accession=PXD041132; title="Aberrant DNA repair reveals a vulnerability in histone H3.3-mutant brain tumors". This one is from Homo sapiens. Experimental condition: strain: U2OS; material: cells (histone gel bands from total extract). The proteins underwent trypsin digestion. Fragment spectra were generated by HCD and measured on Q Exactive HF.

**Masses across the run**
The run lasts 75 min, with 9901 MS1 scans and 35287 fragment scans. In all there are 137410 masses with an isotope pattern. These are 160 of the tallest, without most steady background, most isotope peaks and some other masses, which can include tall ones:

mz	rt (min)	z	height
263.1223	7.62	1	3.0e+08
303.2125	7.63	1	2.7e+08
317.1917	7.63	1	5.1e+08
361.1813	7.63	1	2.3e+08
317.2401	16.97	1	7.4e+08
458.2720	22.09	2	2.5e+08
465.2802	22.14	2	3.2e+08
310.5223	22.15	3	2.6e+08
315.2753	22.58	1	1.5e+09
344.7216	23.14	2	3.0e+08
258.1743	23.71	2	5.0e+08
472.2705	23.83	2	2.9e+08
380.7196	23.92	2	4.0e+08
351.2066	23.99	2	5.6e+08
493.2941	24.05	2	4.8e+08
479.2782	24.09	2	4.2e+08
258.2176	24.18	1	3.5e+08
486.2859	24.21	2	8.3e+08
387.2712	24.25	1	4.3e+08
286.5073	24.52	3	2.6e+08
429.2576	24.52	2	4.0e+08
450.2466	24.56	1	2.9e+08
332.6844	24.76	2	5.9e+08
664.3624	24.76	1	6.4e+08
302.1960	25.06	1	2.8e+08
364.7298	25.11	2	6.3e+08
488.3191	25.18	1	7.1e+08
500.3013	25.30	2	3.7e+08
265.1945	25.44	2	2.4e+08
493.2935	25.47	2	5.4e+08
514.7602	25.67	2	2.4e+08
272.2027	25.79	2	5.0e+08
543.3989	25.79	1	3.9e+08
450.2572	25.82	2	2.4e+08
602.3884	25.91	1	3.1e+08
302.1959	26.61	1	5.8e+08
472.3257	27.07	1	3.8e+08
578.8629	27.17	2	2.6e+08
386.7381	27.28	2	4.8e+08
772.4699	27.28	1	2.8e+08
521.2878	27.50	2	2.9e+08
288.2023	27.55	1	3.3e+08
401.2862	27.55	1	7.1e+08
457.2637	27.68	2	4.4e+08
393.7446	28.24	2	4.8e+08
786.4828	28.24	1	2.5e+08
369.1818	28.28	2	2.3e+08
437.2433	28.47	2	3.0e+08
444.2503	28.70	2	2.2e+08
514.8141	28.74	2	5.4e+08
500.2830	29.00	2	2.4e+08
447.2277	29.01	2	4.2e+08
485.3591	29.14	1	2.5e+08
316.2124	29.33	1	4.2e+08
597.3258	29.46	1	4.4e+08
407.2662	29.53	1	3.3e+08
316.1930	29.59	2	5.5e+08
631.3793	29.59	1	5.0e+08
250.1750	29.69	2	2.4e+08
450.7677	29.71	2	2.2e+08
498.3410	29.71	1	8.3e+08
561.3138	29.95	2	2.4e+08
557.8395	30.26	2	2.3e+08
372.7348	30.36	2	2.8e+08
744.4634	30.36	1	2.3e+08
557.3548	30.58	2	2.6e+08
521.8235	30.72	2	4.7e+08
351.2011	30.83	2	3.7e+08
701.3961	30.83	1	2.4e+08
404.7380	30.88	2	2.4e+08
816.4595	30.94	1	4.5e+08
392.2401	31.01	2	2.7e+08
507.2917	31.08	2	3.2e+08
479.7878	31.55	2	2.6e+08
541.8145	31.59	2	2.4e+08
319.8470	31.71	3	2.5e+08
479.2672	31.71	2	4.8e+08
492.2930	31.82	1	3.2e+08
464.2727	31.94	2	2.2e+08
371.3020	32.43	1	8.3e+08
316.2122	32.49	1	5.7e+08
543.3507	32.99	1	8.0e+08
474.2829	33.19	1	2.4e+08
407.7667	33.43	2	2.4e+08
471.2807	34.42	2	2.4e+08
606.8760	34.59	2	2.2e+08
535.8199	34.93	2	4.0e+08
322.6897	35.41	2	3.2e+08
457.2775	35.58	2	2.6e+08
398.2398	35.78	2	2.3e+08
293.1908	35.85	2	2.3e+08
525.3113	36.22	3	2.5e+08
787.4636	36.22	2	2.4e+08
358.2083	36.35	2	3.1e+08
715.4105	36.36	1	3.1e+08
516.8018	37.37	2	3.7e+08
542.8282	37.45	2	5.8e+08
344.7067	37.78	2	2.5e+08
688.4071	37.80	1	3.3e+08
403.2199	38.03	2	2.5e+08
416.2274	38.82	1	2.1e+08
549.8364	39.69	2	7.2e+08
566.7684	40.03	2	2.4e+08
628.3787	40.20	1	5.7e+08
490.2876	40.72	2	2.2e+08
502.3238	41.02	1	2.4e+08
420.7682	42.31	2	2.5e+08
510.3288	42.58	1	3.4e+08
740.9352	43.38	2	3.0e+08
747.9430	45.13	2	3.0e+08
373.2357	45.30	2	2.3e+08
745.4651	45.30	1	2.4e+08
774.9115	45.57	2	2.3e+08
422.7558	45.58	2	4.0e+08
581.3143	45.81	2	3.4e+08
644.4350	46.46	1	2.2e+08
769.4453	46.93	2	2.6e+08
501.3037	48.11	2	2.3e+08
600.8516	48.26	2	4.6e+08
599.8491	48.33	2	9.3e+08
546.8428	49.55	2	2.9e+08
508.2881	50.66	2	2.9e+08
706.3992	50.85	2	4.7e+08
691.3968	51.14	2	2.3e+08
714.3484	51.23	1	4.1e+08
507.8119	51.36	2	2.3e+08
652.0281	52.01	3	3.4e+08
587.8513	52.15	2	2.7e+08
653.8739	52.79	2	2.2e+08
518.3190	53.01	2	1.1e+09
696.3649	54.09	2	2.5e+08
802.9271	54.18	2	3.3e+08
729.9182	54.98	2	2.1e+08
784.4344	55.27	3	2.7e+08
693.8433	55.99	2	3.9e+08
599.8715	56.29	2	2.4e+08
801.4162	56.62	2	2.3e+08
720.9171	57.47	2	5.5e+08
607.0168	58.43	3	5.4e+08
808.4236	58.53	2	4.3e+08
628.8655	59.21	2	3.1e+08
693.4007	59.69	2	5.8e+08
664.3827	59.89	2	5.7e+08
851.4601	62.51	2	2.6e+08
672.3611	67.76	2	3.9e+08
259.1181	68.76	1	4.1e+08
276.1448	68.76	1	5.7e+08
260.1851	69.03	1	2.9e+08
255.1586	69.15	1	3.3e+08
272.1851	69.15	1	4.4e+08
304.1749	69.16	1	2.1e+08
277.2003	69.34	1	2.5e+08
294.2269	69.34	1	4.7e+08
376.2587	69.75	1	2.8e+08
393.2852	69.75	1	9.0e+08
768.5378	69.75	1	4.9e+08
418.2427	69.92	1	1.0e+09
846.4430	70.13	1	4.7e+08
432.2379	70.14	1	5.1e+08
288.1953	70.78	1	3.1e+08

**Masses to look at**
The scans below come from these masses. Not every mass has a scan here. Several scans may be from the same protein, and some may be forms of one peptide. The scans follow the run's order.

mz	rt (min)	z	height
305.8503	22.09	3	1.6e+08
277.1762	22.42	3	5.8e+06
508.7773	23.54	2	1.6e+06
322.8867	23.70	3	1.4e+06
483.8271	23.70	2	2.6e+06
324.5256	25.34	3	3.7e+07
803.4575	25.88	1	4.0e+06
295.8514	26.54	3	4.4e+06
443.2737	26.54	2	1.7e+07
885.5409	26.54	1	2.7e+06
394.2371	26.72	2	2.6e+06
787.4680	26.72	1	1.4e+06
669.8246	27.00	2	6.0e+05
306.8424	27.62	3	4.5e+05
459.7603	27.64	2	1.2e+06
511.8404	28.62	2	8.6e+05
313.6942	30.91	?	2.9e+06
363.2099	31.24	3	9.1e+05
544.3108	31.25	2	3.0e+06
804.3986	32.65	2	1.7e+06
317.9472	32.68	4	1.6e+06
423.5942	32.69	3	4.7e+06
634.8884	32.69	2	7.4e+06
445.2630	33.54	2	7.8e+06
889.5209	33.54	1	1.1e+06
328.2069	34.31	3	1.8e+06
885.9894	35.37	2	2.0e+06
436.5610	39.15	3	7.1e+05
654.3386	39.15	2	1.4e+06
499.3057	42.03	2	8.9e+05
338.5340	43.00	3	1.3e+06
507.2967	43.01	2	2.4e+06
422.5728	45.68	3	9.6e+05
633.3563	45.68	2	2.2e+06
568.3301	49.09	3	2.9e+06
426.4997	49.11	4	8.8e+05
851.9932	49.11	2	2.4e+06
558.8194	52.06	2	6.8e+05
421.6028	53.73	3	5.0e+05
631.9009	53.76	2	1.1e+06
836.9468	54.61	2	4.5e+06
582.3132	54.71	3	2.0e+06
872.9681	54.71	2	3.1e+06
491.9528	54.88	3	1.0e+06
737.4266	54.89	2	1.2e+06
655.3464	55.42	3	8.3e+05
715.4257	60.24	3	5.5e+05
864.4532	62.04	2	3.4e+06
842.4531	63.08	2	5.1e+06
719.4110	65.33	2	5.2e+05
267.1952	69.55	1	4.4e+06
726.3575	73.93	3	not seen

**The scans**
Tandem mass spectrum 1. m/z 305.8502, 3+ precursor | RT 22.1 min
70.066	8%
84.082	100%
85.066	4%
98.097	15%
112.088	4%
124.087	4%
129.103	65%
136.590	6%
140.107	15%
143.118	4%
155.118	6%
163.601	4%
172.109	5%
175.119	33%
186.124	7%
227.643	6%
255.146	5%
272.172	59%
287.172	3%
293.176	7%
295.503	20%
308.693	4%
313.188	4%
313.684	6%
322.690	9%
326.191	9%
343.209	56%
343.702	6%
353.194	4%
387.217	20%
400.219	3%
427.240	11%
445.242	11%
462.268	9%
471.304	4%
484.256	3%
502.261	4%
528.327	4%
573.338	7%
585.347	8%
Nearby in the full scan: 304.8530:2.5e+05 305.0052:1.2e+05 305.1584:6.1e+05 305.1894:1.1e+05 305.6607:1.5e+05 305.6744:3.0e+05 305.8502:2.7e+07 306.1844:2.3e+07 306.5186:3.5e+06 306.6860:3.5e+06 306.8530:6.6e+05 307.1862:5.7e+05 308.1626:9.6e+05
Fragment annotation:
- Imm-P, 70.066
- Imm-K-17, 84.082
- Imm-R-17, 112.088
- y1-18, 129.103
- b3^2+, 172.109
- y6^2+, 287.172
- b6^2+, 293.176
- y3-18, 313.188
- b3, 343.209
- b5, 528.327
- y6, 573.338
- b6, 585.347
Peptide matches:
  VSRGKGSPK (prob. 0.75)

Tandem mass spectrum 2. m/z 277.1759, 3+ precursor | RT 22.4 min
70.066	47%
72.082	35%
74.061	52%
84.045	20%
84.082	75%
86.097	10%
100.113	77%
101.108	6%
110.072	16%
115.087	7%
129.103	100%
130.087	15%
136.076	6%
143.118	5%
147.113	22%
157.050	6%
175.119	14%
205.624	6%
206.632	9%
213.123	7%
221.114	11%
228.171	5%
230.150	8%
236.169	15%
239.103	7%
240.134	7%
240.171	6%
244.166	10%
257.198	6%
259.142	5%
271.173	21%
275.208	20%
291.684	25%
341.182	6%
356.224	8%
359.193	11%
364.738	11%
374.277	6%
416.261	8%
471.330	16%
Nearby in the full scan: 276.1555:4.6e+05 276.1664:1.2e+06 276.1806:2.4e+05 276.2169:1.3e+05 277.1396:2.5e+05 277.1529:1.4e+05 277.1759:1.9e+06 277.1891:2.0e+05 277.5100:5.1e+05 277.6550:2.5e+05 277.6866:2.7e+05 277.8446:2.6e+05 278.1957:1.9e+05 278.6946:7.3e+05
Fragment annotation:
- Imm-P, 70.066
- Imm-V, 72.082
- y1^2+, 74.061
- Imm-E-18, 84.045
- Imm-K-17, 84.082
- Imm-K, 101.108
- y1-18, 129.103
- y1-17, 130.087
- y1, 147.113
- b2-17, 213.123
- internal VK, 228.171
- b2, 230.150
- y4^2+, 236.169
- y2-18, 257.198
- p-18^3+, 271.173
- y2, 275.208
- y5-18^2+, 291.684
- b3-18, 341.182
- y6-17^2+, 356.224
- b3, 359.193
- y6^2+, 364.738
- y3, 374.277
- y4, 471.330
Peptide matches:
  TKEPVKK (prob. 0.99)

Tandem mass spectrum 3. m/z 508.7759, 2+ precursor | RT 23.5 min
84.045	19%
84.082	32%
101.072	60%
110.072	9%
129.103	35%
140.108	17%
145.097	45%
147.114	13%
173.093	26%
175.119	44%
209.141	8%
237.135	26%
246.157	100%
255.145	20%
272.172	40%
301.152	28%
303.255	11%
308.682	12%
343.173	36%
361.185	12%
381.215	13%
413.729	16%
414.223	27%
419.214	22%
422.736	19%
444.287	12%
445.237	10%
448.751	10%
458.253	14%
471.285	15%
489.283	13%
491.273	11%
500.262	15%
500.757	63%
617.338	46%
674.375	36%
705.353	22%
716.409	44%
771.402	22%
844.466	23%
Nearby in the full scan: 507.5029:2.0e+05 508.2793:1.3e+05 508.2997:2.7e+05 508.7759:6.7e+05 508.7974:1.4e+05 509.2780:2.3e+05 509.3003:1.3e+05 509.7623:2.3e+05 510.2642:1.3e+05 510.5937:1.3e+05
Fragment annotation:
- Imm-Q-17, 84.045
- Imm-K-17, 84.082
- Imm-Q, 101.072
- a2, 145.097
- b2, 173.093
- y1, 175.119
- y2, 246.157
- b3, 301.152
- y3-18, 343.173
- y3, 361.185
- y7-18^2+, 413.729
- y7-17^2+, 414.223
- y7^2+, 422.736
- y8^2+, 458.253
- y4, 489.283
- p-17^2+, 500.262
- y5, 617.338
- y6, 716.409
- b7, 771.402
- y7, 844.466
Peptide matches:
  TAQVQKDAR (prob. 0.99)

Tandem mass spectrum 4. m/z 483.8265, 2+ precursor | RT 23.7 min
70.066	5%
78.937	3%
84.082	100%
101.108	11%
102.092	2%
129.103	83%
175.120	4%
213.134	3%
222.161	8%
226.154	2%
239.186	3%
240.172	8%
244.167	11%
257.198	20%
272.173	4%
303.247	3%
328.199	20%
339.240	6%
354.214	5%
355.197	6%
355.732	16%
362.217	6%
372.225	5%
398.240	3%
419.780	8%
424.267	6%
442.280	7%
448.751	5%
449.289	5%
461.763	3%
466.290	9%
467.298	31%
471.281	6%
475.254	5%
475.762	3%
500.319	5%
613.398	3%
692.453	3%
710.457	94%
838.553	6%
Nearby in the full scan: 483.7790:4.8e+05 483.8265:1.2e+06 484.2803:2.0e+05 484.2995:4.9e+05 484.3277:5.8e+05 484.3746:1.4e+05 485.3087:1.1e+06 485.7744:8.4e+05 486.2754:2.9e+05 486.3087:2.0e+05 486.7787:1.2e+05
Fragment annotation:
- Imm-P, 70.066
- Imm-K-17, 84.082
- a1, 101.108
- y1-18, 129.103
- y2-18, 226.154
- b2-18, 239.186
- b2-17, 240.172
- y2, 244.167
- b2, 257.198
- internal KPL, 339.240
- y3-18, 354.214
- y3-17, 355.197
- y6^2+, 355.732
- y3, 372.225
- y7^2+, 419.780
- internal PLKQ, 467.298
- y4, 500.319
- y6, 710.457
- y7, 838.553
Peptide matches:
  KKPLKQPK (prob. 0.99)

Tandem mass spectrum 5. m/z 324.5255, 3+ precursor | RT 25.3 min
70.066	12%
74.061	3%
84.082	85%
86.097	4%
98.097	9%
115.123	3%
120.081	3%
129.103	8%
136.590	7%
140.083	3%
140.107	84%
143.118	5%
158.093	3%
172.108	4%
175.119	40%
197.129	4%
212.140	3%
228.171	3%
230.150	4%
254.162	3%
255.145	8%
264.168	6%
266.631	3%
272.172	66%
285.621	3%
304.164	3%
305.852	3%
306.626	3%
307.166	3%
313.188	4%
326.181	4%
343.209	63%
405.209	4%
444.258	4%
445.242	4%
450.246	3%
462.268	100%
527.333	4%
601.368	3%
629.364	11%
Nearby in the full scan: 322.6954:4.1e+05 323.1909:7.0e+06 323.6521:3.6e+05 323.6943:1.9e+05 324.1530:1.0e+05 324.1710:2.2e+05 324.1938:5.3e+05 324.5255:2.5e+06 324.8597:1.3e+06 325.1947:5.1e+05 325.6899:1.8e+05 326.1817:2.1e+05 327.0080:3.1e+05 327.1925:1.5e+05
Fragment annotation: none
Peptide matches: none found

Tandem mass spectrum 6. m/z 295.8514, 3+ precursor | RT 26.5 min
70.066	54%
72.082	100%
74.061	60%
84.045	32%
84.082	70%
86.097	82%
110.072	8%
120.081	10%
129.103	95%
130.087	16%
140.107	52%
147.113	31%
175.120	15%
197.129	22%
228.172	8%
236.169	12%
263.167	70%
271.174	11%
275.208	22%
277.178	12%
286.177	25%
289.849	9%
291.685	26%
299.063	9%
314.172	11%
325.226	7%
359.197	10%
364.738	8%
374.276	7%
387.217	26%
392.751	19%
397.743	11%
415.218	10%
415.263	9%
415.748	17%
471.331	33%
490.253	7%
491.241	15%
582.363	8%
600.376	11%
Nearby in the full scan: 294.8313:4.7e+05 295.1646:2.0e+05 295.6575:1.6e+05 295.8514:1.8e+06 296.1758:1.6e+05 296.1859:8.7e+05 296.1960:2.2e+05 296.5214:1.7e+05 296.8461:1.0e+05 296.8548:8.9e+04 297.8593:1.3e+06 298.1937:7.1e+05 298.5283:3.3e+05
Relative to scan 2, the neutral mass is about 56.03 Da heavier. Shared peaks include that scan's y1, y1^2+, y2, y3, y4 and y4^2+. Moved by the same mass, divided by the ion's charge: scan 2's b2 to 286.177, b3 to 415.218, y6^2+ to 392.751.
Fragment annotation:
- Imm-P, 70.066
- Imm-V, 72.082
- y1^2+, 74.061
- Imm-E-18, 84.045
- Imm-K-17, 84.082
- y1-18, 129.103
- y1-17, 130.087
- y1, 147.113
- internal PV, 197.129
- internal VK, 228.172
- y4^2+, 236.169
- y2, 275.208
- b2, 286.177
- p-18^3+, 289.849
- y5-18^2+, 291.685
- internal K[Propionyl]E, 314.172
- internal PVK, 325.226
- y3, 374.276
- y6^2+, 392.751
- b3, 415.218
- y4, 471.331
- y5-18, 582.363
- y5, 600.376
Peptide matches:
  TK[Propionyl]EPVKK (prob. 0.90)

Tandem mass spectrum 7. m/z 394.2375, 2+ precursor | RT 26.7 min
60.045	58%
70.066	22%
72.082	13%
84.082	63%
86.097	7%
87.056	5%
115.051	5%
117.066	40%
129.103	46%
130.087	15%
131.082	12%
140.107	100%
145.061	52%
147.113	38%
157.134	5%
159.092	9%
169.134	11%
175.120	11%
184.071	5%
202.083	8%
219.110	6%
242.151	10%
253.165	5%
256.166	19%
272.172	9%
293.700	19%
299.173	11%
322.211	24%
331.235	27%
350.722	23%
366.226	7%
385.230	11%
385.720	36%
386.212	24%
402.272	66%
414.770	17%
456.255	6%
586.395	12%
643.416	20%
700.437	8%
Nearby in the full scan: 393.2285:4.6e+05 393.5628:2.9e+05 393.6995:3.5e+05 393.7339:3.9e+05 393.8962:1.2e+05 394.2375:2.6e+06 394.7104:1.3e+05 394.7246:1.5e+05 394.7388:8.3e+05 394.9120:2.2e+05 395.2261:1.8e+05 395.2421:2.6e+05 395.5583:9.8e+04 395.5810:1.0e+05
Fragment annotation:
- a1, 60.045
- Imm-K-17, 84.082
- internal GG-28, 87.056
- internal GG, 115.051
- a2, 117.066
- y1-18, 129.103
- y1-17, 130.087
- b2, 145.061
- y1, 147.113
- b3-18, 184.071
- b3, 202.083
- internal GK[Propionyl], 242.151
- internal K[Propionyl]A, 256.166
- y4^2+, 293.700
- internal GGK[Propionyl], 299.173
- y5^2+, 322.211
- y2, 331.235
- y6^2+, 350.722
- p-18^2+, 385.230
- y3, 402.272
- y4, 586.395
- y5, 643.416
- y6, 700.437
Peptide matches:
  SGGK[Propionyl]AK[Propionyl]K (prob. 0.90)

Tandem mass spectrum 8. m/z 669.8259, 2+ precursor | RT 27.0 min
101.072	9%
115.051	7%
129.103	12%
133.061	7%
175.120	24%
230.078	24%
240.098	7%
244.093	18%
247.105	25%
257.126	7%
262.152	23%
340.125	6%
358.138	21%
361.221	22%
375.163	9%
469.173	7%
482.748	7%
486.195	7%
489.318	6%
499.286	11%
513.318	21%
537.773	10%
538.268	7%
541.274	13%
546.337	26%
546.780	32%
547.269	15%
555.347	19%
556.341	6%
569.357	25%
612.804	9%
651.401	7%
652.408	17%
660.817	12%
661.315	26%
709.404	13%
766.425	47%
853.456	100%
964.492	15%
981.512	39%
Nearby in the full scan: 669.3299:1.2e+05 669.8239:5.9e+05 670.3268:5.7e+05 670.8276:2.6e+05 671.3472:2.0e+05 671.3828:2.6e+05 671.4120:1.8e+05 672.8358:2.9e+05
Fragment annotation:
- Imm-Q, 101.072
- b2, 115.051
- y1, 175.120
- b3, 230.078
- internal DQ, 244.093
- internal QQ, 257.126
- y2, 262.152
- b4-18, 340.125
- b4, 358.138
- y3, 361.221
- b5-17, 469.173
- y9-17^2+, 482.748
- b5, 486.195
- y4, 489.318
- y5, 546.337
- y10-17^2+, 546.780
- y11^2+, 612.804
- p-18^2+, 660.817
- p-17^2+, 661.315
- y6, 709.404
- y7, 766.425
- y8, 853.456
- y9-17, 964.492
- y9, 981.512
Peptide matches:
  GGDQQSGYGKVSR (prob. 0.99)

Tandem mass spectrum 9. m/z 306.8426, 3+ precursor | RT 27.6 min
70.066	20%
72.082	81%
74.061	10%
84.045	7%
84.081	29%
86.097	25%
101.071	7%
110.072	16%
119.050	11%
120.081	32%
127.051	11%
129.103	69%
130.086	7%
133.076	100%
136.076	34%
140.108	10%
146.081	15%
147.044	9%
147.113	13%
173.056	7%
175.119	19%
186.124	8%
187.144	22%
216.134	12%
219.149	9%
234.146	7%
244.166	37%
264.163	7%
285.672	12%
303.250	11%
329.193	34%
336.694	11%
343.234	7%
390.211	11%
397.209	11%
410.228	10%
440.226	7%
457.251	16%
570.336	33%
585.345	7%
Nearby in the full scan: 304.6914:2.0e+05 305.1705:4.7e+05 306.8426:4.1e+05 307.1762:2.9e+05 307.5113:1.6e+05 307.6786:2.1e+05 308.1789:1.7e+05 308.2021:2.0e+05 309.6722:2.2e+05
Fragment annotation:
- Imm-P, 70.066
- Imm-V, 72.082
- Imm-Q-17, 84.045
- Imm-K-17, 84.081
- Imm-Q, 101.071
- Imm-F, 120.081
- y1, 175.119
- a2, 219.149
- y3, 329.193
- y6^2+, 336.694
- y7^2+, 410.228
- y4-17, 440.226
- y4, 457.251
- y5, 585.345
Peptide matches:
  VFSKQPGR (prob. 0.99)

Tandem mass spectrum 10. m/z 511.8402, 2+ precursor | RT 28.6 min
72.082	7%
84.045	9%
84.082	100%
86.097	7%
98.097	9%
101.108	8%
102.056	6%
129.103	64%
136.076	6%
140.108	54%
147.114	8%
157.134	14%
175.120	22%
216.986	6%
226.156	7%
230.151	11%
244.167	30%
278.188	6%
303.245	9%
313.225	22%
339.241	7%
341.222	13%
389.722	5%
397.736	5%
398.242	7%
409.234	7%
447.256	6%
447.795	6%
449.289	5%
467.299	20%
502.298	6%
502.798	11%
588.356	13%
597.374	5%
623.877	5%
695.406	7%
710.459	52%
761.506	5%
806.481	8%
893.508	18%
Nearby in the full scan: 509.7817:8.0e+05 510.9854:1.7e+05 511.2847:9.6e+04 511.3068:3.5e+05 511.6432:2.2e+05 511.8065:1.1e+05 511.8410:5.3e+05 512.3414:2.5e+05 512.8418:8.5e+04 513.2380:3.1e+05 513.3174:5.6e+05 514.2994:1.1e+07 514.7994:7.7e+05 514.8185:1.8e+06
Relative to scan 4, the neutral mass is about 56.03 Da heavier. Shared peaks include scan 4's y2 and y6. Moved by the same mass, divided by the ion's charge: that scan's b2 to 313.225, y7^2+ to 447.795.
Fragment annotation:
- Imm-Q-17, 84.045
- Imm-K-17, 84.082
- Imm-L/I, 86.097
- a1, 101.108
- y1-18, 129.103
- y1, 147.114
- y2-18, 226.156
- y2, 244.167
- b2, 313.225
- internal PLK, 339.241
- y7^2+, 447.795
- internal PLKQ, 467.299
- y6, 710.459
- b6-18, 761.506
Peptide matches:
  KK[Propionyl]PLKQPK (prob. 0.55)
  K[Propionyl]KPLKQPK (prob. 0.35)

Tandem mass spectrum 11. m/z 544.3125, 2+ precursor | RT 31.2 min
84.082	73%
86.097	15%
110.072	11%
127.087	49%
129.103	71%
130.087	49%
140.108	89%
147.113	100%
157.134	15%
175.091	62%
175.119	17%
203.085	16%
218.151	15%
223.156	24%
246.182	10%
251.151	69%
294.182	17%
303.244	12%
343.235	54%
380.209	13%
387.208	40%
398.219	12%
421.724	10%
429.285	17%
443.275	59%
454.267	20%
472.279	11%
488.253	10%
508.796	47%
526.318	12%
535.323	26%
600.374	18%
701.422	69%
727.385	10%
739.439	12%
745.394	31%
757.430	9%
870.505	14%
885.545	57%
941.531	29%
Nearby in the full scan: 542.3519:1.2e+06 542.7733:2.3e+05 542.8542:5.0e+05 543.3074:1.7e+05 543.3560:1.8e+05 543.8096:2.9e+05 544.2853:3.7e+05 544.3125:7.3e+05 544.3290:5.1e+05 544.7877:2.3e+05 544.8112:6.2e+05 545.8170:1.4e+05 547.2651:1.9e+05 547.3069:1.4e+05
Fragment annotation:
- Imm-K-17, 84.082
- y1-18, 129.103
- y1-17, 130.087
- y1, 147.113
- a2, 175.091
- b2, 203.085
- y2, 246.182
- y3, 343.235
- b3, 387.208
- b7^2+, 421.724
- y7^2+, 443.275
- y4-18, 454.267
- y4, 472.279
- b4, 488.253
- y8^2+, 508.796
- y5, 600.374
- y6, 701.422
- b6-18, 727.385
- b6, 745.394
- y7, 885.545
Peptide matches:
  AMK[Propionyl]TKEPVK (prob. 0.90)

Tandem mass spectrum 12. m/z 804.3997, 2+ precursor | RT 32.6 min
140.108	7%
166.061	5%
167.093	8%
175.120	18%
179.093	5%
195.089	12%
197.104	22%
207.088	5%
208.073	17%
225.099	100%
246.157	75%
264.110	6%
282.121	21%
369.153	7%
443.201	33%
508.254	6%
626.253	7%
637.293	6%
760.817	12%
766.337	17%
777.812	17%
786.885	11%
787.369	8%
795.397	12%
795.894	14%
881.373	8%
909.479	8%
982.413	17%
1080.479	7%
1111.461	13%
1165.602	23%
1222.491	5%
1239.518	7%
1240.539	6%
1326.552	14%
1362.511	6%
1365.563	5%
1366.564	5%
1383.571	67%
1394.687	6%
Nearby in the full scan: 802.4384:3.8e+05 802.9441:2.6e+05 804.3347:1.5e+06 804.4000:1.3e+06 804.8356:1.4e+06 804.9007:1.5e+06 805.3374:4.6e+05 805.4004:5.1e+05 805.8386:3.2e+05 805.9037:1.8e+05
Fragment annotation:
- y1, 175.120
- b2-17, 197.104
- b5, 443.201
- p-18^2+, 795.397
- p-17^2+, 795.894
- y8, 909.479
- y10, 1165.602
Peptide matches:
  GRGGDQQSGYGK[Propionyl]VSR (prob. 0.40)

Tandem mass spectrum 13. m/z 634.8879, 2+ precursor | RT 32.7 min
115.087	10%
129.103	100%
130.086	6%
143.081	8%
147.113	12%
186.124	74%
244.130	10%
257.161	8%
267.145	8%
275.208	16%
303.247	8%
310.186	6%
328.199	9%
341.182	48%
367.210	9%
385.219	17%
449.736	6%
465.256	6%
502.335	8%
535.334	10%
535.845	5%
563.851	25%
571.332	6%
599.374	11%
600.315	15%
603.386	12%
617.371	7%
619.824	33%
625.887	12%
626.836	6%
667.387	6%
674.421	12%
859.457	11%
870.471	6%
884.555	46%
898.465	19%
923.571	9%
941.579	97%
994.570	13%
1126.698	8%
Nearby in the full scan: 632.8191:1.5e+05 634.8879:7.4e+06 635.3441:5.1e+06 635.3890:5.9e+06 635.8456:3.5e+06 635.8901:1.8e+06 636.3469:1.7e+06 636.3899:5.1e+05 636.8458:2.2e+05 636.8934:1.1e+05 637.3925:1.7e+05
Fragment annotation:
- a2, 115.087
- y1-18, 129.103
- y1-17, 130.086
- b2, 143.081
- y1, 147.113
- internal GK, 186.124
- internal AGK, 257.161
- y2, 275.208
- b4-18, 310.186
- b4, 328.199
- b5-18, 367.210
- b5, 385.219
- y5, 502.335
- y11^2+, 535.334
- y12^2+, 563.851
- y13^2+, 599.374
- y6, 603.386
- p-18^2+, 625.887
- y7, 674.421
- y9, 884.555
- y10-18, 923.571
- y10, 941.579
- b12, 994.570
- y12, 1126.698
Peptide matches:
  AAGKGPLATGGIKK (prob. 0.99)

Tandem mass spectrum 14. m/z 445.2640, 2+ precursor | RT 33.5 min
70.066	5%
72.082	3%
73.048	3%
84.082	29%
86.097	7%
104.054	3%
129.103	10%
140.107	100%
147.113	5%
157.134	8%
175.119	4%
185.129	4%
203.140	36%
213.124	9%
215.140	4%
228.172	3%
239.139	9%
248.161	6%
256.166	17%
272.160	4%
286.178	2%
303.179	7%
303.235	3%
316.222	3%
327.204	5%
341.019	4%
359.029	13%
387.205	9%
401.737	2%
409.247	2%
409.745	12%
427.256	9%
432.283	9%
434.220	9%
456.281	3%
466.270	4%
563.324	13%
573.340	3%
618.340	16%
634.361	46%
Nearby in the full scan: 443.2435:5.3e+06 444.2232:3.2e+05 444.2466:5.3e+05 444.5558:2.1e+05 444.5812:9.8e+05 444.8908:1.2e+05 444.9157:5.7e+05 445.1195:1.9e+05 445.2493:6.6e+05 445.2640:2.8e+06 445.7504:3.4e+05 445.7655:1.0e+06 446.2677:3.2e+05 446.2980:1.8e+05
Fragment annotation:
- Imm-K-17, 84.082
- Imm-M, 104.054
- y1-18, 129.103
- y1, 147.113
- a2, 228.172
- b2-17, 239.139
- y2, 248.161
- b2, 256.166
- b3, 327.204
- internal K[Propionyl]AM, 387.205
- y6^2+, 409.745
- y3, 432.283
- y4, 563.324
- y5, 634.361
Peptide matches:
  AK[Propionyl]AMK[Propionyl]TK (prob. 0.90)

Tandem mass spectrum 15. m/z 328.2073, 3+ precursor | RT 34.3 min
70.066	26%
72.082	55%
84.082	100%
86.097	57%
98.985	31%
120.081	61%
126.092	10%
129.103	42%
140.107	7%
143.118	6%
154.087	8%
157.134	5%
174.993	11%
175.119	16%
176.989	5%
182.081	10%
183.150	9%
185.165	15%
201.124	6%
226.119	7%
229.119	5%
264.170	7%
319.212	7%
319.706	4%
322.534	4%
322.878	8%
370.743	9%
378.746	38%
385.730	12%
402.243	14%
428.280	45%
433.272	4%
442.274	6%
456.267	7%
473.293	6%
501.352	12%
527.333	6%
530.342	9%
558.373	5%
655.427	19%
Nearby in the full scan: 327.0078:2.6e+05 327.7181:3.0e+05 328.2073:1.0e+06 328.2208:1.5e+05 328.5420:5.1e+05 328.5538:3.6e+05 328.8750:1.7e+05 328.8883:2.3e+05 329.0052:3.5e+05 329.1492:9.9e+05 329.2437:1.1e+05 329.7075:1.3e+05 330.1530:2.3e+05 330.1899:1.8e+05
Fragment annotation:
- Imm-P, 70.066
- Imm-V, 72.082
- Imm-K-17, 84.082
- Imm-L/I, 86.097
- y1-18, 129.103
- a2, 185.165
- y2-17, 201.124
- y5-17^2+, 319.706
- p-17^3+, 322.534
- y6^2+, 385.730
- y7-18^2+, 433.272
- y7^2+, 442.274
- y4, 558.373
- y5, 655.427
Peptide matches:
  VIDPK[Propionyl]RAK (prob. 0.60)
  KNPLKNLR (prob. 0.10)

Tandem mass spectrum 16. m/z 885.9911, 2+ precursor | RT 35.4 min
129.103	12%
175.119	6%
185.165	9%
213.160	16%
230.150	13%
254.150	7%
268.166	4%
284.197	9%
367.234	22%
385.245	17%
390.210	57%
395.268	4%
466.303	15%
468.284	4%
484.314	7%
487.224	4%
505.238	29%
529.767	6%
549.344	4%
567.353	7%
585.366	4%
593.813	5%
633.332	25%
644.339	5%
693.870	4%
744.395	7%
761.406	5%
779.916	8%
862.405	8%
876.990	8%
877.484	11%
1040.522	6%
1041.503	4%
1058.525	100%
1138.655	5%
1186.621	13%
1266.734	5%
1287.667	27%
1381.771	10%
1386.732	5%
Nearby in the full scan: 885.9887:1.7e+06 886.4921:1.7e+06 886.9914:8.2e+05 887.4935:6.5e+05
Fragment annotation: none
Peptide matches: none found

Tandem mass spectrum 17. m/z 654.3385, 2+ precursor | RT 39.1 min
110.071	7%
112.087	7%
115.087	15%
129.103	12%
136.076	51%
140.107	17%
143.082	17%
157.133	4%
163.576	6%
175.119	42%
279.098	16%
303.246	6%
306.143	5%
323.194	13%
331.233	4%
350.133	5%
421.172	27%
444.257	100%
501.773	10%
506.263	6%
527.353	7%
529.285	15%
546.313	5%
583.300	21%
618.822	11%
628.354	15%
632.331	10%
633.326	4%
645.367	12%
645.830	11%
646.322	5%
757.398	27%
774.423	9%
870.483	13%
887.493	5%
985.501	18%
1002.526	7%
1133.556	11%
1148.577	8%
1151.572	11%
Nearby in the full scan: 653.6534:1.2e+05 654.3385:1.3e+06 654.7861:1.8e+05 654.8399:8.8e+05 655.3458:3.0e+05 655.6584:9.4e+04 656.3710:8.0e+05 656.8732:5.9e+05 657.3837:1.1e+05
Fragment annotation:
- Imm-R-17, 112.087
- a2, 115.087
- Imm-Y, 136.076
- b2, 143.082
- y1, 175.119
- internal YD, 279.098
- b3, 306.143
- y5^2+, 323.194
- internal AYD, 350.133
- b4, 421.172
- y7^2+, 444.257
- y8^2+, 501.773
- y4-17, 529.285
- y4, 546.313
- y9^2+, 583.300
- y10^2+, 618.822
- y5-17, 628.354
- y5, 645.367
- p-17^2+, 645.830
- y6-17, 757.398
- y6, 774.423
- y7-17, 870.483
- y7, 887.493
- y8-17, 985.501
- y8, 1002.526
- b10, 1133.556
- y9-17, 1148.577
Peptide matches:
  AAYDIEVNTRR (prob. 0.99)

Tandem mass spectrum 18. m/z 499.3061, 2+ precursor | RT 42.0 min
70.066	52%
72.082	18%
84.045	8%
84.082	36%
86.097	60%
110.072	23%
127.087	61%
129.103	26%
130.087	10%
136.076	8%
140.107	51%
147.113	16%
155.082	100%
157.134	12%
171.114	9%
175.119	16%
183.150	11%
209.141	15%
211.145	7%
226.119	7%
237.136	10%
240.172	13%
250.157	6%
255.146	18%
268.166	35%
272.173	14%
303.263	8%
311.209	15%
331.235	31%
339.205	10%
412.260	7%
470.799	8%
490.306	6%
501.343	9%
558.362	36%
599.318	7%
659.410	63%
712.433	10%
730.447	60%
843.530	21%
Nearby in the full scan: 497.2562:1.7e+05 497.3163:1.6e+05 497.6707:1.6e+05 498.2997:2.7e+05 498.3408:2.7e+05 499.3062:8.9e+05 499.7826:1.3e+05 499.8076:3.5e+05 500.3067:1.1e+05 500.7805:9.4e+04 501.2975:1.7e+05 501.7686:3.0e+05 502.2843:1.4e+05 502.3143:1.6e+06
Fragment annotation:
- Imm-P, 70.066
- Imm-K-17, 84.082
- Imm-L/I, 86.097
- a2, 127.087
- y1-18, 129.103
- y1-17, 130.087
- y1, 147.113
- b2, 155.082
- internal GI, 171.114
- internal PL-28, 183.150
- internal PL, 211.145
- a3, 240.172
- b3-18, 250.157
- b3, 268.166
- a4, 311.209
- y2, 331.235
- b4, 339.205
- internal GGIK[Propionyl], 412.260
- y9^2+, 470.799
- p-18^2+, 490.306
- y4, 501.343
- y5, 558.362
- y6, 659.410
- y7-18, 712.433
- y7, 730.447
- y8, 843.530
Peptide matches:
  GPLATGGIK[Propionyl]K (prob. 0.90)

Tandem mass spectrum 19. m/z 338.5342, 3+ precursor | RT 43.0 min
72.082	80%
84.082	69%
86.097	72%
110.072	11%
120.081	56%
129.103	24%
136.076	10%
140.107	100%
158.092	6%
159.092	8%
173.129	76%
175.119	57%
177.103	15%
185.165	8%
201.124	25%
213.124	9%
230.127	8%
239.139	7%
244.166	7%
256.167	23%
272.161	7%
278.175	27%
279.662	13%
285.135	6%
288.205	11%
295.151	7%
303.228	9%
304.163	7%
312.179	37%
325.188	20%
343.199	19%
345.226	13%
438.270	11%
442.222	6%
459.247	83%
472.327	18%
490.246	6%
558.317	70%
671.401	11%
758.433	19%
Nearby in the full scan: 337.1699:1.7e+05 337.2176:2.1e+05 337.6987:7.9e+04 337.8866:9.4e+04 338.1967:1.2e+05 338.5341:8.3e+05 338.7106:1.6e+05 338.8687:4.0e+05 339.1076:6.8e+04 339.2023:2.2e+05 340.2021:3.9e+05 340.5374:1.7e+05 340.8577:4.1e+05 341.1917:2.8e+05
Fragment annotation:
- Imm-V, 72.082
- Imm-L/I, 86.097
- Imm-H, 110.072
- Imm-F, 120.081
- y1-17, 158.092
- internal SI-28, 173.129
- y1, 175.119
- internal SI, 201.124
- y3^2+, 230.127
- b2-17, 239.139
- internal K[Propionyl]S-28, 244.166
- b2, 256.167
- internal K[Propionyl]S, 272.161
- y4^2+, 279.662
- internal FH, 285.135
- y2-17, 295.151
- y2, 312.179
- b3-18, 325.188
- b3, 343.199
- b4-18, 438.270
- y3-17, 442.222
- y3, 459.247
- y4, 558.317
- y5, 671.401
- y6, 758.433
Peptide matches:
  AK[Propionyl]SIVFHR (prob. 0.85)

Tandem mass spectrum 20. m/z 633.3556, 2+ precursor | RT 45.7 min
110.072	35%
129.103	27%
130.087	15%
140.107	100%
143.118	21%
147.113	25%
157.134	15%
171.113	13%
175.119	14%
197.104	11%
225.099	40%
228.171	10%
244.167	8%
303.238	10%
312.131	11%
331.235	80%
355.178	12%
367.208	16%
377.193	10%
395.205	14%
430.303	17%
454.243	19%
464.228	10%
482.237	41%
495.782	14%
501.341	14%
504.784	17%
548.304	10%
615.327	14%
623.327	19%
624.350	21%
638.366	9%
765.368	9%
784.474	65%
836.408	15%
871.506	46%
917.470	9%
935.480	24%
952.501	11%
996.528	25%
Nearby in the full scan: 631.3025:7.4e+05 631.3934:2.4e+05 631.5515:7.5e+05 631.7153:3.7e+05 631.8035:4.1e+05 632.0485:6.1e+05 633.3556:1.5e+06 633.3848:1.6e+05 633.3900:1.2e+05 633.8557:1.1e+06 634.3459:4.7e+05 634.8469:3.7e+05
Fragment annotation:
- Imm-H, 110.072
- y1-18, 129.103
- y1-17, 130.087
- a2, 143.118
- y1, 147.113
- b2, 171.113
- internal SH-28, 197.104
- internal SH, 225.099
- internal SHS, 312.131
- y2, 331.235
- internal PWA, 355.178
- a4, 367.208
- b4-18, 377.193
- b4, 395.205
- y3, 430.303
- a5, 454.243
- b5-18, 464.228
- b5, 482.237
- y8-18^2+, 495.782
- y4, 501.341
- y8^2+, 504.784
- y9^2+, 548.304
- p-18^2+, 624.350
- internal PWAVK[Propionyl], 638.366
- b7, 765.368
- y6, 784.474
- b8, 836.408
- y7, 871.506
- b9-18, 917.470
- b9, 935.480
Peptide matches:
  GLSHSPWAVK[Propionyl]K (prob. 0.90)

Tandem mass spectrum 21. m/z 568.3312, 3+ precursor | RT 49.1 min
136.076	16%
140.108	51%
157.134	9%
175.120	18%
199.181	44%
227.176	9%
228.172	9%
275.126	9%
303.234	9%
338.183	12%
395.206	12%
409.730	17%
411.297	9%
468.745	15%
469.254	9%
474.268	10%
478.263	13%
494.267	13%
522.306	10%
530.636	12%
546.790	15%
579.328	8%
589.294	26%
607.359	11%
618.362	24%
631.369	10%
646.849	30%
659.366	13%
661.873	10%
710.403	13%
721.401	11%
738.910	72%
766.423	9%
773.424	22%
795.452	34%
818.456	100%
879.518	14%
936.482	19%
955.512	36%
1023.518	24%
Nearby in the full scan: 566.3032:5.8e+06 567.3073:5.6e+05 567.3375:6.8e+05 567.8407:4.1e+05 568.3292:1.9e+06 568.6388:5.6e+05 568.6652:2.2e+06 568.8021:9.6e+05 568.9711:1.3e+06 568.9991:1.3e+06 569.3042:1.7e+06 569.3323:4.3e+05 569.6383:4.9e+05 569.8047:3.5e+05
Fragment annotation:
- Imm-Y, 136.076
- y1, 175.120
- a2, 199.181
- b2, 227.176
- internal HH, 275.126
- y2, 338.183
- y3, 395.206
- y7^2+, 409.730
- b3, 411.297
- y8^2+, 478.263
- internal K[Propionyl]SLH, 522.306
- y13^3+, 530.636
- y9^2+, 546.790
- y5, 607.359
- y11^2+, 646.849
- y6, 721.401
- y12^2+, 738.910
- y13^2+, 795.452
- y7, 818.456
- y8, 955.512
Peptide matches:
  ILK[Propionyl]SLHHPNIVGYR (prob. 0.90)

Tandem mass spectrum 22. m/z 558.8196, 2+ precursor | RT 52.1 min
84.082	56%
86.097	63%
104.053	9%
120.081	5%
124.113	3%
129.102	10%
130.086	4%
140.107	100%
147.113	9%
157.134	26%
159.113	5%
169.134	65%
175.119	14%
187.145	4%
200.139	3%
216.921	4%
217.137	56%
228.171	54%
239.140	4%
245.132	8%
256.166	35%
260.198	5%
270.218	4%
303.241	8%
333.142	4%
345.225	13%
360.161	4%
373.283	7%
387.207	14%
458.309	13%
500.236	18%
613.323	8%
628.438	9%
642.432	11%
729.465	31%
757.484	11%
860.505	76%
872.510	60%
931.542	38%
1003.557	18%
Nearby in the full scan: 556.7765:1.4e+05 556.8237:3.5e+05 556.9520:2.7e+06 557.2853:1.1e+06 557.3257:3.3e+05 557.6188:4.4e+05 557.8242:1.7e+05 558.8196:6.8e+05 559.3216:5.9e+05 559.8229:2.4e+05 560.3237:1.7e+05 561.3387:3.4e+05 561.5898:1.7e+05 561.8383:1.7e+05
Fragment annotation:
- Imm-K-17, 84.082
- Imm-L/I, 86.097
- Imm-M, 104.053
- y1-18, 129.102
- y1-17, 130.086
- y1, 147.113
- a2, 217.137
- b2, 245.132
- y2, 260.198
- b3, 360.161
- y3, 373.283
- internal DEAK[Propionyl], 500.236
- y5, 628.438
- y6, 757.484
- y7, 872.510
- y8, 1003.557
Peptide matches:
  LMDEAK[Propionyl]ILK (prob. 0.90)

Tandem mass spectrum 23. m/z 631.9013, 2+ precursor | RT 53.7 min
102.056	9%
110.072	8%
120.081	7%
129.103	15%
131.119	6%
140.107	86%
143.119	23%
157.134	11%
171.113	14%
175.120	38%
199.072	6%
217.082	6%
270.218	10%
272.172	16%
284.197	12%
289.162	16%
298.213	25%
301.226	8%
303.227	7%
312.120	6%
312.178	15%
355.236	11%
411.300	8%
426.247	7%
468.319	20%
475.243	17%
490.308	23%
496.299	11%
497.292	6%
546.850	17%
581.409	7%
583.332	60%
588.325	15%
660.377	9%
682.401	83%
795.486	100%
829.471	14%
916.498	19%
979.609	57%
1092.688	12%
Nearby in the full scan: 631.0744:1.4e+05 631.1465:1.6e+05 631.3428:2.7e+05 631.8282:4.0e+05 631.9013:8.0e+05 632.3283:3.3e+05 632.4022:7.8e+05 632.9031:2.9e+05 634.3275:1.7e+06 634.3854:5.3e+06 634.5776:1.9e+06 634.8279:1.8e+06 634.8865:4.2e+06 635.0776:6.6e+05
Fragment annotation:
- Imm-H, 110.072
- a2, 143.119
- b2, 171.113
- y1, 175.120
- internal IK[Propionyl]-28, 270.218
- b3, 284.197
- internal IK[Propionyl], 298.213
- y2, 312.178
- internal LIK[Propionyl], 411.300
- b4, 468.319
- y7^2+, 490.308
- y3, 496.299
- y8^2+, 546.850
- b5, 581.409
- y4, 583.332
- y5, 682.401
- y6, 795.486
- y7, 979.609
- y8, 1092.688
Peptide matches:
  GLIK[Propionyl]LVSK[Propionyl]HR (prob. 0.90)

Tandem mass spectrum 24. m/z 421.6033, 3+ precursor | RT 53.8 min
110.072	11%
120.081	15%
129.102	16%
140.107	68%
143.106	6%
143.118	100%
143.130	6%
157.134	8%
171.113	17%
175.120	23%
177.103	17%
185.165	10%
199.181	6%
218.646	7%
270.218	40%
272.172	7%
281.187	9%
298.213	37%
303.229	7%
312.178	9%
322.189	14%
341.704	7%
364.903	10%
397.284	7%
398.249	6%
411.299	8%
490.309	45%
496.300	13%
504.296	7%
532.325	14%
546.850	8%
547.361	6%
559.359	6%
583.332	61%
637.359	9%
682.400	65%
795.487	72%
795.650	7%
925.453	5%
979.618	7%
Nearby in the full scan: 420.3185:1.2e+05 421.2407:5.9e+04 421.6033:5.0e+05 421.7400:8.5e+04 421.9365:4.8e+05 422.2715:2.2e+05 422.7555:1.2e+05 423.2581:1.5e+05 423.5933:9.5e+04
Same neutral mass as scan 23, in a different charge state and at about the same time. The peaks in common include that scan's y2, y3, y4, y5, y6, y7, y7^2+ and y8^2+.
Fragment annotation:
- Imm-H, 110.072
- a2, 143.118
- b2, 171.113
- y1, 175.120
- internal IK[Propionyl]-28, 270.218
- internal IK[Propionyl], 298.213
- y2, 312.178
- internal K[Propionyl]H, 322.189
- y5^2+, 341.704
- y8^3+, 364.903
- internal K[Propionyl]LV, 397.284
- y6^2+, 398.249
- internal LIK[Propionyl], 411.299
- y7^2+, 490.309
- y3, 496.300
- y8^2+, 546.850
- y4, 583.332
- y5, 682.400
- y6, 795.487
- y7, 979.618
Peptide matches:
  GLIK[Propionyl]LVSK[Propionyl]HR (prob. 0.90)

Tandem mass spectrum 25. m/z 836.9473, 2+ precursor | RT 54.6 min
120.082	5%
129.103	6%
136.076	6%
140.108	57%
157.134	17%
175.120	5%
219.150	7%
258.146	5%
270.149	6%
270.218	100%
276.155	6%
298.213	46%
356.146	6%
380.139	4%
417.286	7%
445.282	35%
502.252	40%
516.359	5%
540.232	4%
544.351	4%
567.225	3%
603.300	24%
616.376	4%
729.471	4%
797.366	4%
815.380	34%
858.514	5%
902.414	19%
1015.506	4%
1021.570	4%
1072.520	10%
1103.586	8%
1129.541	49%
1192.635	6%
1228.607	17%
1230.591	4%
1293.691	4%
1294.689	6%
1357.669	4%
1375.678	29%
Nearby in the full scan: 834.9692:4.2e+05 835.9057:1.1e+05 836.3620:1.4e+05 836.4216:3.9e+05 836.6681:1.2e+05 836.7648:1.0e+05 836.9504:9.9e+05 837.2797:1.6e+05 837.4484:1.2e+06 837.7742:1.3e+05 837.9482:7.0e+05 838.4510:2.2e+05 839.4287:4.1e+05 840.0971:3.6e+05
Fragment annotation:
- Imm-F, 120.082
- y1-18, 129.103
- a1, 157.134
- y2-18, 258.146
- a2, 270.218
- y2, 276.155
- b2, 298.213
- internal PEE, 356.146
- a3, 417.286
- b3, 445.282
- y4, 502.252
- a4, 516.359
- internal PDTPE, 540.232
- b4, 544.351
- y5, 603.300
- y7-18, 797.366
- y7, 815.380
- b8, 858.514
- y8, 902.414
- y9, 1015.506
- y10, 1072.520
- y11, 1129.541
- y12, 1228.607
- y13-18, 1357.669
- y13, 1375.678
Peptide matches:
  K[Propionyl]IFVGGLSPDTPEEK (prob. 0.90)

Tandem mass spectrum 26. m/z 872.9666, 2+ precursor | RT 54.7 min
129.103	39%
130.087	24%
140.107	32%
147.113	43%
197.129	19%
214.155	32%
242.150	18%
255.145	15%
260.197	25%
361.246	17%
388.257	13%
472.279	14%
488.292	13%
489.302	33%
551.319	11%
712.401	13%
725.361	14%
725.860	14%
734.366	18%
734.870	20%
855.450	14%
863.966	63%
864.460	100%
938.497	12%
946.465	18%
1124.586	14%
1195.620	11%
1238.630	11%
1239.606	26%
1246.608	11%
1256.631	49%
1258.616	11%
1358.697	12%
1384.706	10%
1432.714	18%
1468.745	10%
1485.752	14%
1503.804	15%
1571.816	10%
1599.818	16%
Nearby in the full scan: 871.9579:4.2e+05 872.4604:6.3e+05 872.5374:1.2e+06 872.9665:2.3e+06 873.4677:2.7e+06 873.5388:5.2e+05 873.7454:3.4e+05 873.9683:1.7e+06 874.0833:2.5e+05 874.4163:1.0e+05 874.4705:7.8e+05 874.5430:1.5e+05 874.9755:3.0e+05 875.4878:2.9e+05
Fragment annotation:
- y1-18, 129.103
- y1-17, 130.087
- y1, 147.113
- a2, 214.155
- b2, 242.150
- y2, 260.197
- y3, 361.246
- y4-17, 472.279
- y4, 489.302
- b12-18^2+, 734.366
- b12-17^2+, 734.870
- p-18^2+, 863.966
- p-17^2+, 864.460
- b9-17, 1124.586
- b10-18, 1238.630
- b10-17, 1239.606
- b10, 1256.631
- b11, 1384.706
- b12, 1485.752
- y12, 1503.804
Peptide matches:
  QLEEQLRIMDQTLK (prob. 0.90)

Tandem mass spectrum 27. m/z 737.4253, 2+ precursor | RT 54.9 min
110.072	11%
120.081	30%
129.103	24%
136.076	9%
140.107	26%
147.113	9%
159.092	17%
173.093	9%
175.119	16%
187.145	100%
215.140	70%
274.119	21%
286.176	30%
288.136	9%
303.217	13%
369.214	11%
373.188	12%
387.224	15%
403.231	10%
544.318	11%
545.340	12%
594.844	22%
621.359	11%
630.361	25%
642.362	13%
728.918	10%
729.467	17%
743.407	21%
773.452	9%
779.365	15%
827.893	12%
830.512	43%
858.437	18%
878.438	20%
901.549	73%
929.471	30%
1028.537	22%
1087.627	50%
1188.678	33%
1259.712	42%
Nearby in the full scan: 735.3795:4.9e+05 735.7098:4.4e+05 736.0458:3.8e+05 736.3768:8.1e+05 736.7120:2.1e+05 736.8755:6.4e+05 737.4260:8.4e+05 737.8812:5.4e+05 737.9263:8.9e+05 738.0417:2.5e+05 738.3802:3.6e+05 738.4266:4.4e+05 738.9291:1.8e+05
Fragment annotation:
- y1-18, 129.103
- y1, 147.113
- Imm-W, 159.092
- internal AT, 173.093
- a2, 187.145
- b2, 215.140
- b3, 286.176
- internal TW, 288.136
- y2, 303.217
- b4-18, 369.214
- b4, 387.224
- y8^2+, 544.318
- y4, 545.340
- y9^2+, 594.844
- y10-18^2+, 621.359
- y10^2+, 630.361
- p-17^2+, 728.918
- y5, 729.467
- y6, 830.512
- y7, 901.549
- y8, 1087.627
- y9, 1188.678
- y10, 1259.712
Peptide matches:
  TLATWATK[Propionyl]ELRK (prob. 0.90)

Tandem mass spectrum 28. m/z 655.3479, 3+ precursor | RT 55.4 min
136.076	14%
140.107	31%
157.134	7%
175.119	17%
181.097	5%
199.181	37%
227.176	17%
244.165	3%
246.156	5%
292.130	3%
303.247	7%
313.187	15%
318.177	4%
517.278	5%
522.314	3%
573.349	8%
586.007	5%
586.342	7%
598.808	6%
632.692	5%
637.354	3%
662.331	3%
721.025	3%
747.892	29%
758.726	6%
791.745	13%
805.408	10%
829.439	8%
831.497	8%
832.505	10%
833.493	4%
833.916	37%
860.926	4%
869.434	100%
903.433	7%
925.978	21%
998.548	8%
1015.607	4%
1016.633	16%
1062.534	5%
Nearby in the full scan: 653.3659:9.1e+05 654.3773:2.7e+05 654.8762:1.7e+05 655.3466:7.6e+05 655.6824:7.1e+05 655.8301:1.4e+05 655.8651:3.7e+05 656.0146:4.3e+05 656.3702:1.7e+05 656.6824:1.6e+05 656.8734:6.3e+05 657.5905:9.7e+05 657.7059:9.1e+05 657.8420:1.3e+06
Fragment annotation:
- Imm-Y, 136.076
- y1, 175.119
- a2, 199.181
- b2, 227.176
- y8^2+, 517.278
- y4, 573.349
- y9^2+, 598.808
- b6-17, 637.354
- y11^2+, 747.892
- y12^2+, 805.408
- y13^2+, 833.916
- y14-17^2+, 860.926
- y14^2+, 869.434
- y7-17, 903.433
- y15^2+, 925.978
Peptide matches:
  ILAGDK[Propionyl]NYITMDELRR (prob. 0.90)

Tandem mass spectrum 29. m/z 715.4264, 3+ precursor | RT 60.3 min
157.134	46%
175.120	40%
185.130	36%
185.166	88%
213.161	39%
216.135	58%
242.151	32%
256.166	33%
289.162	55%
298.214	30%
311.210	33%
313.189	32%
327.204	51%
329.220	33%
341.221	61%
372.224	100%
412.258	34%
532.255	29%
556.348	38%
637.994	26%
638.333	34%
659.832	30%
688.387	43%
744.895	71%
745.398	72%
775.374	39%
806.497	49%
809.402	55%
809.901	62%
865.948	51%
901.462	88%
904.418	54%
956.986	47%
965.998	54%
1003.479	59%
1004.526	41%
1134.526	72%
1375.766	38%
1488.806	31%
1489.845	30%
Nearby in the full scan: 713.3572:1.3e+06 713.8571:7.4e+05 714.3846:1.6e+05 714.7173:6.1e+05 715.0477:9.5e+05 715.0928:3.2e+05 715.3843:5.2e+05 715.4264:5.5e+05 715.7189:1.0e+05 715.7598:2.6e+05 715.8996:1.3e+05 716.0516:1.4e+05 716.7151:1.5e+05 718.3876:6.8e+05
Fragment annotation:
- b2, 216.135
- internal LAA, 256.166
- internal AIL, 298.214
- b3-18, 311.210
- internal LAAA, 327.204
- b3, 329.220
- internal ILGG, 341.221
- y4, 372.224
- y5, 556.348
- y13^2+, 688.387
- y7, 806.497
- y13, 1375.766
Peptide matches:
  SKLAAAILGGVDQIHIK[Propionyl]PGAK picked at isotope +1 (prob. 0.40)

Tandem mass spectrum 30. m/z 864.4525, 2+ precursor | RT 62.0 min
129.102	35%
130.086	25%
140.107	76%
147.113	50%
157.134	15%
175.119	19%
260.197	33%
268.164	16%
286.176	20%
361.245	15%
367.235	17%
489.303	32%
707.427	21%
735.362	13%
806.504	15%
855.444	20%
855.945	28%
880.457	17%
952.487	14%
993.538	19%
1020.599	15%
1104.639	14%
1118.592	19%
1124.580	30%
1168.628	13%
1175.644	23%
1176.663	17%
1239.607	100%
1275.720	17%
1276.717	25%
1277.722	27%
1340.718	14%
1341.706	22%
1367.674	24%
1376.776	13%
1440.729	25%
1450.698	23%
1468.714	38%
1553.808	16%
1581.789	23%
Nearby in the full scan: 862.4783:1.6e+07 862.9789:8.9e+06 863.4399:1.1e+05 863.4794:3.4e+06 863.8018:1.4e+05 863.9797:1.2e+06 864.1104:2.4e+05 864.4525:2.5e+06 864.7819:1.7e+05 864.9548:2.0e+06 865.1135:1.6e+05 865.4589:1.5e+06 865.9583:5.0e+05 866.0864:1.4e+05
Relative to scan 26, the neutral mass is about 17.03 Da lighter. Shared peaks include scan 26's y1, y2, y3 and y4. Shifted by that mass: scan 26's b10 to 1239.607, b11 to 1367.674, b12 to 1468.714.
Fragment annotation:
- y1-18, 129.102
- y1-17, 130.086
- y1, 147.113
- y2, 260.197
- y3, 361.245
- y4, 489.303
- p-18^2+, 855.444
- p-17^2+, 855.945
- b7, 880.457
- b8, 993.538
- b9, 1124.580
- b10, 1239.607
- b11, 1367.674
- b12-18, 1450.698
- b12, 1468.714
- a13, 1553.808
- b13, 1581.789
Peptide matches:
  [Gln->pyro-Glu]-QLEEQLRIMDQTLK (prob. 0.98)

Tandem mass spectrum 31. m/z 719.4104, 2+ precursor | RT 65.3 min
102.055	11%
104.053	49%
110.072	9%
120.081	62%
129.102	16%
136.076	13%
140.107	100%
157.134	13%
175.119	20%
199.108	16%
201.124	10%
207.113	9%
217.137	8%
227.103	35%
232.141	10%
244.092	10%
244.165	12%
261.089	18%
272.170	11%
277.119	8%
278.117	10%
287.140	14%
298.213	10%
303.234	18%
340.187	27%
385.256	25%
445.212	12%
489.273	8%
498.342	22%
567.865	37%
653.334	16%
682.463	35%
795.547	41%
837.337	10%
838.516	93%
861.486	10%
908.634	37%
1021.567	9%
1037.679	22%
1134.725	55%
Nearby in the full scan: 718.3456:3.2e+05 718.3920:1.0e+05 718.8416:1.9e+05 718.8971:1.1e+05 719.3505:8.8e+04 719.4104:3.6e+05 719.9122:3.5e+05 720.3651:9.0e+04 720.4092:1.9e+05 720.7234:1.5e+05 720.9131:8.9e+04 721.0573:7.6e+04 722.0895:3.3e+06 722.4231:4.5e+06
Fragment annotation:
- Imm-E, 102.055
- Imm-M, 104.053
- y1, 175.119
- internal PEL, 340.187
- y3, 385.256
- y4, 498.342
- y9^2+, 567.865
- y5, 682.463
- y6, 795.547
- y7, 908.634
- y8, 1037.679
- y9, 1134.725
Peptide matches:
  DGMPELLK[Propionyl]LPLR (prob. 0.90)

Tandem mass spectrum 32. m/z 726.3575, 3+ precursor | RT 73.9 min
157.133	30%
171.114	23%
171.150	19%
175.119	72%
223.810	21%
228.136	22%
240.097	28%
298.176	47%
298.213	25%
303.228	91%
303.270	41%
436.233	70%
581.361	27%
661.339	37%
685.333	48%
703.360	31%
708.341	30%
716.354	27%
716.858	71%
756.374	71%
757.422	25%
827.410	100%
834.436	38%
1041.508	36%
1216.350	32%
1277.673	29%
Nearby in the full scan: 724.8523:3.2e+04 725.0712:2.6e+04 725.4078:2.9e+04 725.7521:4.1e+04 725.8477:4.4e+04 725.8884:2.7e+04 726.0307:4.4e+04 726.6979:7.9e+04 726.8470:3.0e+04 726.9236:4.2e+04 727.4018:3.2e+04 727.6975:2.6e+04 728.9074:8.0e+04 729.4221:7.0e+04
Fragment annotation: none
Peptide matches: unassigned

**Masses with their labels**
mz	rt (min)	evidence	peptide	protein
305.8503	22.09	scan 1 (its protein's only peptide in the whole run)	VSRGKGSPK (uncertain)	LPIN3, if the peptide is right (rests on one peptide)
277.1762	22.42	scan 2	TKEPVKK	HNRNPD
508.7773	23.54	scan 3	TAQVQKDAR	FLOT1
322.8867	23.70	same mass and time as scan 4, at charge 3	KKPLKQPK	TMA7
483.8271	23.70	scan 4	KKPLKQPK	TMA7
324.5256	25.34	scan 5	unlabelled	-
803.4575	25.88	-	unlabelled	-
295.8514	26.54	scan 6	TK[Propionyl]EPVKK	HNRNPD
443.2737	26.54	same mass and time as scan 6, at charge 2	TK[Propionyl]EPVKK	HNRNPD
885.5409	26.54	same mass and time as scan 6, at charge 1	TK[Propionyl]EPVKK	HNRNPD
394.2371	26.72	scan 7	SGGK[Propionyl]AK[Propionyl]K	RPS25
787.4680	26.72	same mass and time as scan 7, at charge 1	SGGK[Propionyl]AK[Propionyl]K	RPS25
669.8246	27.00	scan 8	GGDQQSGYGKVSR	a variant or close relative of HNRNPD
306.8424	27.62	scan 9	VFSKQPGR	SRP54
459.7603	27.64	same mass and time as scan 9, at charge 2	VFSKQPGR	SRP54
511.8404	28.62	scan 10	KK[Propionyl]PLKQPK (site uncertain)	TMA7
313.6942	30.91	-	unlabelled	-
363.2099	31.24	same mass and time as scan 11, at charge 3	AMK[Propionyl]TKEPVK	HNRNPD
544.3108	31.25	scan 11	AMK[Propionyl]TKEPVK	HNRNPD
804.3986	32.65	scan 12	GRGGDQQSGYGK[Propionyl]VSR (only a guess)	a variant or close relative of HNRNPD, if the peptide is right
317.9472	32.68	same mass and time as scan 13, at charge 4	AAGKGPLATGGIKK	TMA7
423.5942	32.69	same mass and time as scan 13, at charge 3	AAGKGPLATGGIKK	TMA7
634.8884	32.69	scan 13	AAGKGPLATGGIKK	TMA7
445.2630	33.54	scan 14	AK[Propionyl]AMK[Propionyl]TK	HNRNPD
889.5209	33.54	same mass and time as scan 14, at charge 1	AK[Propionyl]AMK[Propionyl]TK	HNRNPD
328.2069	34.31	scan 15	VIDPK[Propionyl]RAK (uncertain)	HNRNPD, if the peptide is right
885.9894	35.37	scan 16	unlabelled	-
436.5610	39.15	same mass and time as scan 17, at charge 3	AAYDIEVNTRR	FLOT1
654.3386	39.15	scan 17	AAYDIEVNTRR	FLOT1
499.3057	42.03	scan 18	GPLATGGIK[Propionyl]K	TMA7 (or a close relative)
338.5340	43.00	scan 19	AK[Propionyl]SIVFHR	RAN
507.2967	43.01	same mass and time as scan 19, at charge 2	AK[Propionyl]SIVFHR	RAN
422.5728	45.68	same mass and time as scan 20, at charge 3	GLSHSPWAVK[Propionyl]K	PBK
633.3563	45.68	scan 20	GLSHSPWAVK[Propionyl]K	PBK
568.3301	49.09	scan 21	ILK[Propionyl]SLHHPNIVGYR	PBK
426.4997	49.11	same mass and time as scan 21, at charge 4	ILK[Propionyl]SLHHPNIVGYR	PBK
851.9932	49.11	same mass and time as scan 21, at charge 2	ILK[Propionyl]SLHHPNIVGYR	PBK
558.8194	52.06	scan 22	LMDEAK[Propionyl]ILK	PBK
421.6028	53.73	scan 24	GLIK[Propionyl]LVSK[Propionyl]HR	RPS25
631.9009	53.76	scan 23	GLIK[Propionyl]LVSK[Propionyl]HR	RPS25
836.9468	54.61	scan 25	K[Propionyl]IFVGGLSPDTPEEK	HNRNPD
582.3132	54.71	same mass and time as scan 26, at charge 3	QLEEQLRIMDQTLK	TPM1 (or a close relative)
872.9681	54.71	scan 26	QLEEQLRIMDQTLK	TPM1 (or a close relative)
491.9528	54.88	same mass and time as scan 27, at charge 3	TLATWATK[Propionyl]ELRK	KPNB1
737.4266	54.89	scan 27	TLATWATK[Propionyl]ELRK	KPNB1
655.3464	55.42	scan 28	ILAGDK[Propionyl]NYITMDELRR	ACTN1
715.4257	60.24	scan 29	SKLAAAILGGVDQIHIK[Propionyl]PGAK picked at isotope +1 (only a guess)	FBL, if the peptide is right
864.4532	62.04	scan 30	[Gln->pyro-Glu]-QLEEQLRIMDQTLK	TPM1 (or a close relative)
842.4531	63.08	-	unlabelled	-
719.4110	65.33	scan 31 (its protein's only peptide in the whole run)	DGMPELLK[Propionyl]LPLR	APTX (rests on one peptide)
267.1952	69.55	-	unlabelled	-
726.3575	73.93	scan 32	unlabelled	-

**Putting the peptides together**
- Scans 2, 6, 8, 11, 14 and 25: 5 peptides of Heterogeneous nuclear ribonucleoprotein D0 (HNRNPD, Q14103) or of its close relatives. Scans 12 and 15 may belong here too.
- Scans 3 and 17: 2 peptides of Flotillin-1 (FLOT1, O75955). These scans cover residues 169-177 and 221-231 of its 427 residues.
- Scans 4, 10, 13 and 18: 3 peptides of Translation machinery-associated protein 7 (TMA7, Q9Y2S6). These scans cover residues 9-16 and 47-60 of its 64 residues. 1 of the peptides could also come from a close relative.
- Scans 7, 23 and 24: 2 peptides of Small ribosomal subunit protein eS25 (RPS25, P62851). These scans cover residues 26-32 and 95-104 of its 125 residues.
- Scans 20, 21 and 22: 3 peptides of Lymphokine-activated killer T-cell-originated protein kinase (PBK, Q96KB5). These scans cover residues 55-65 and 82-101 of its 322 residues.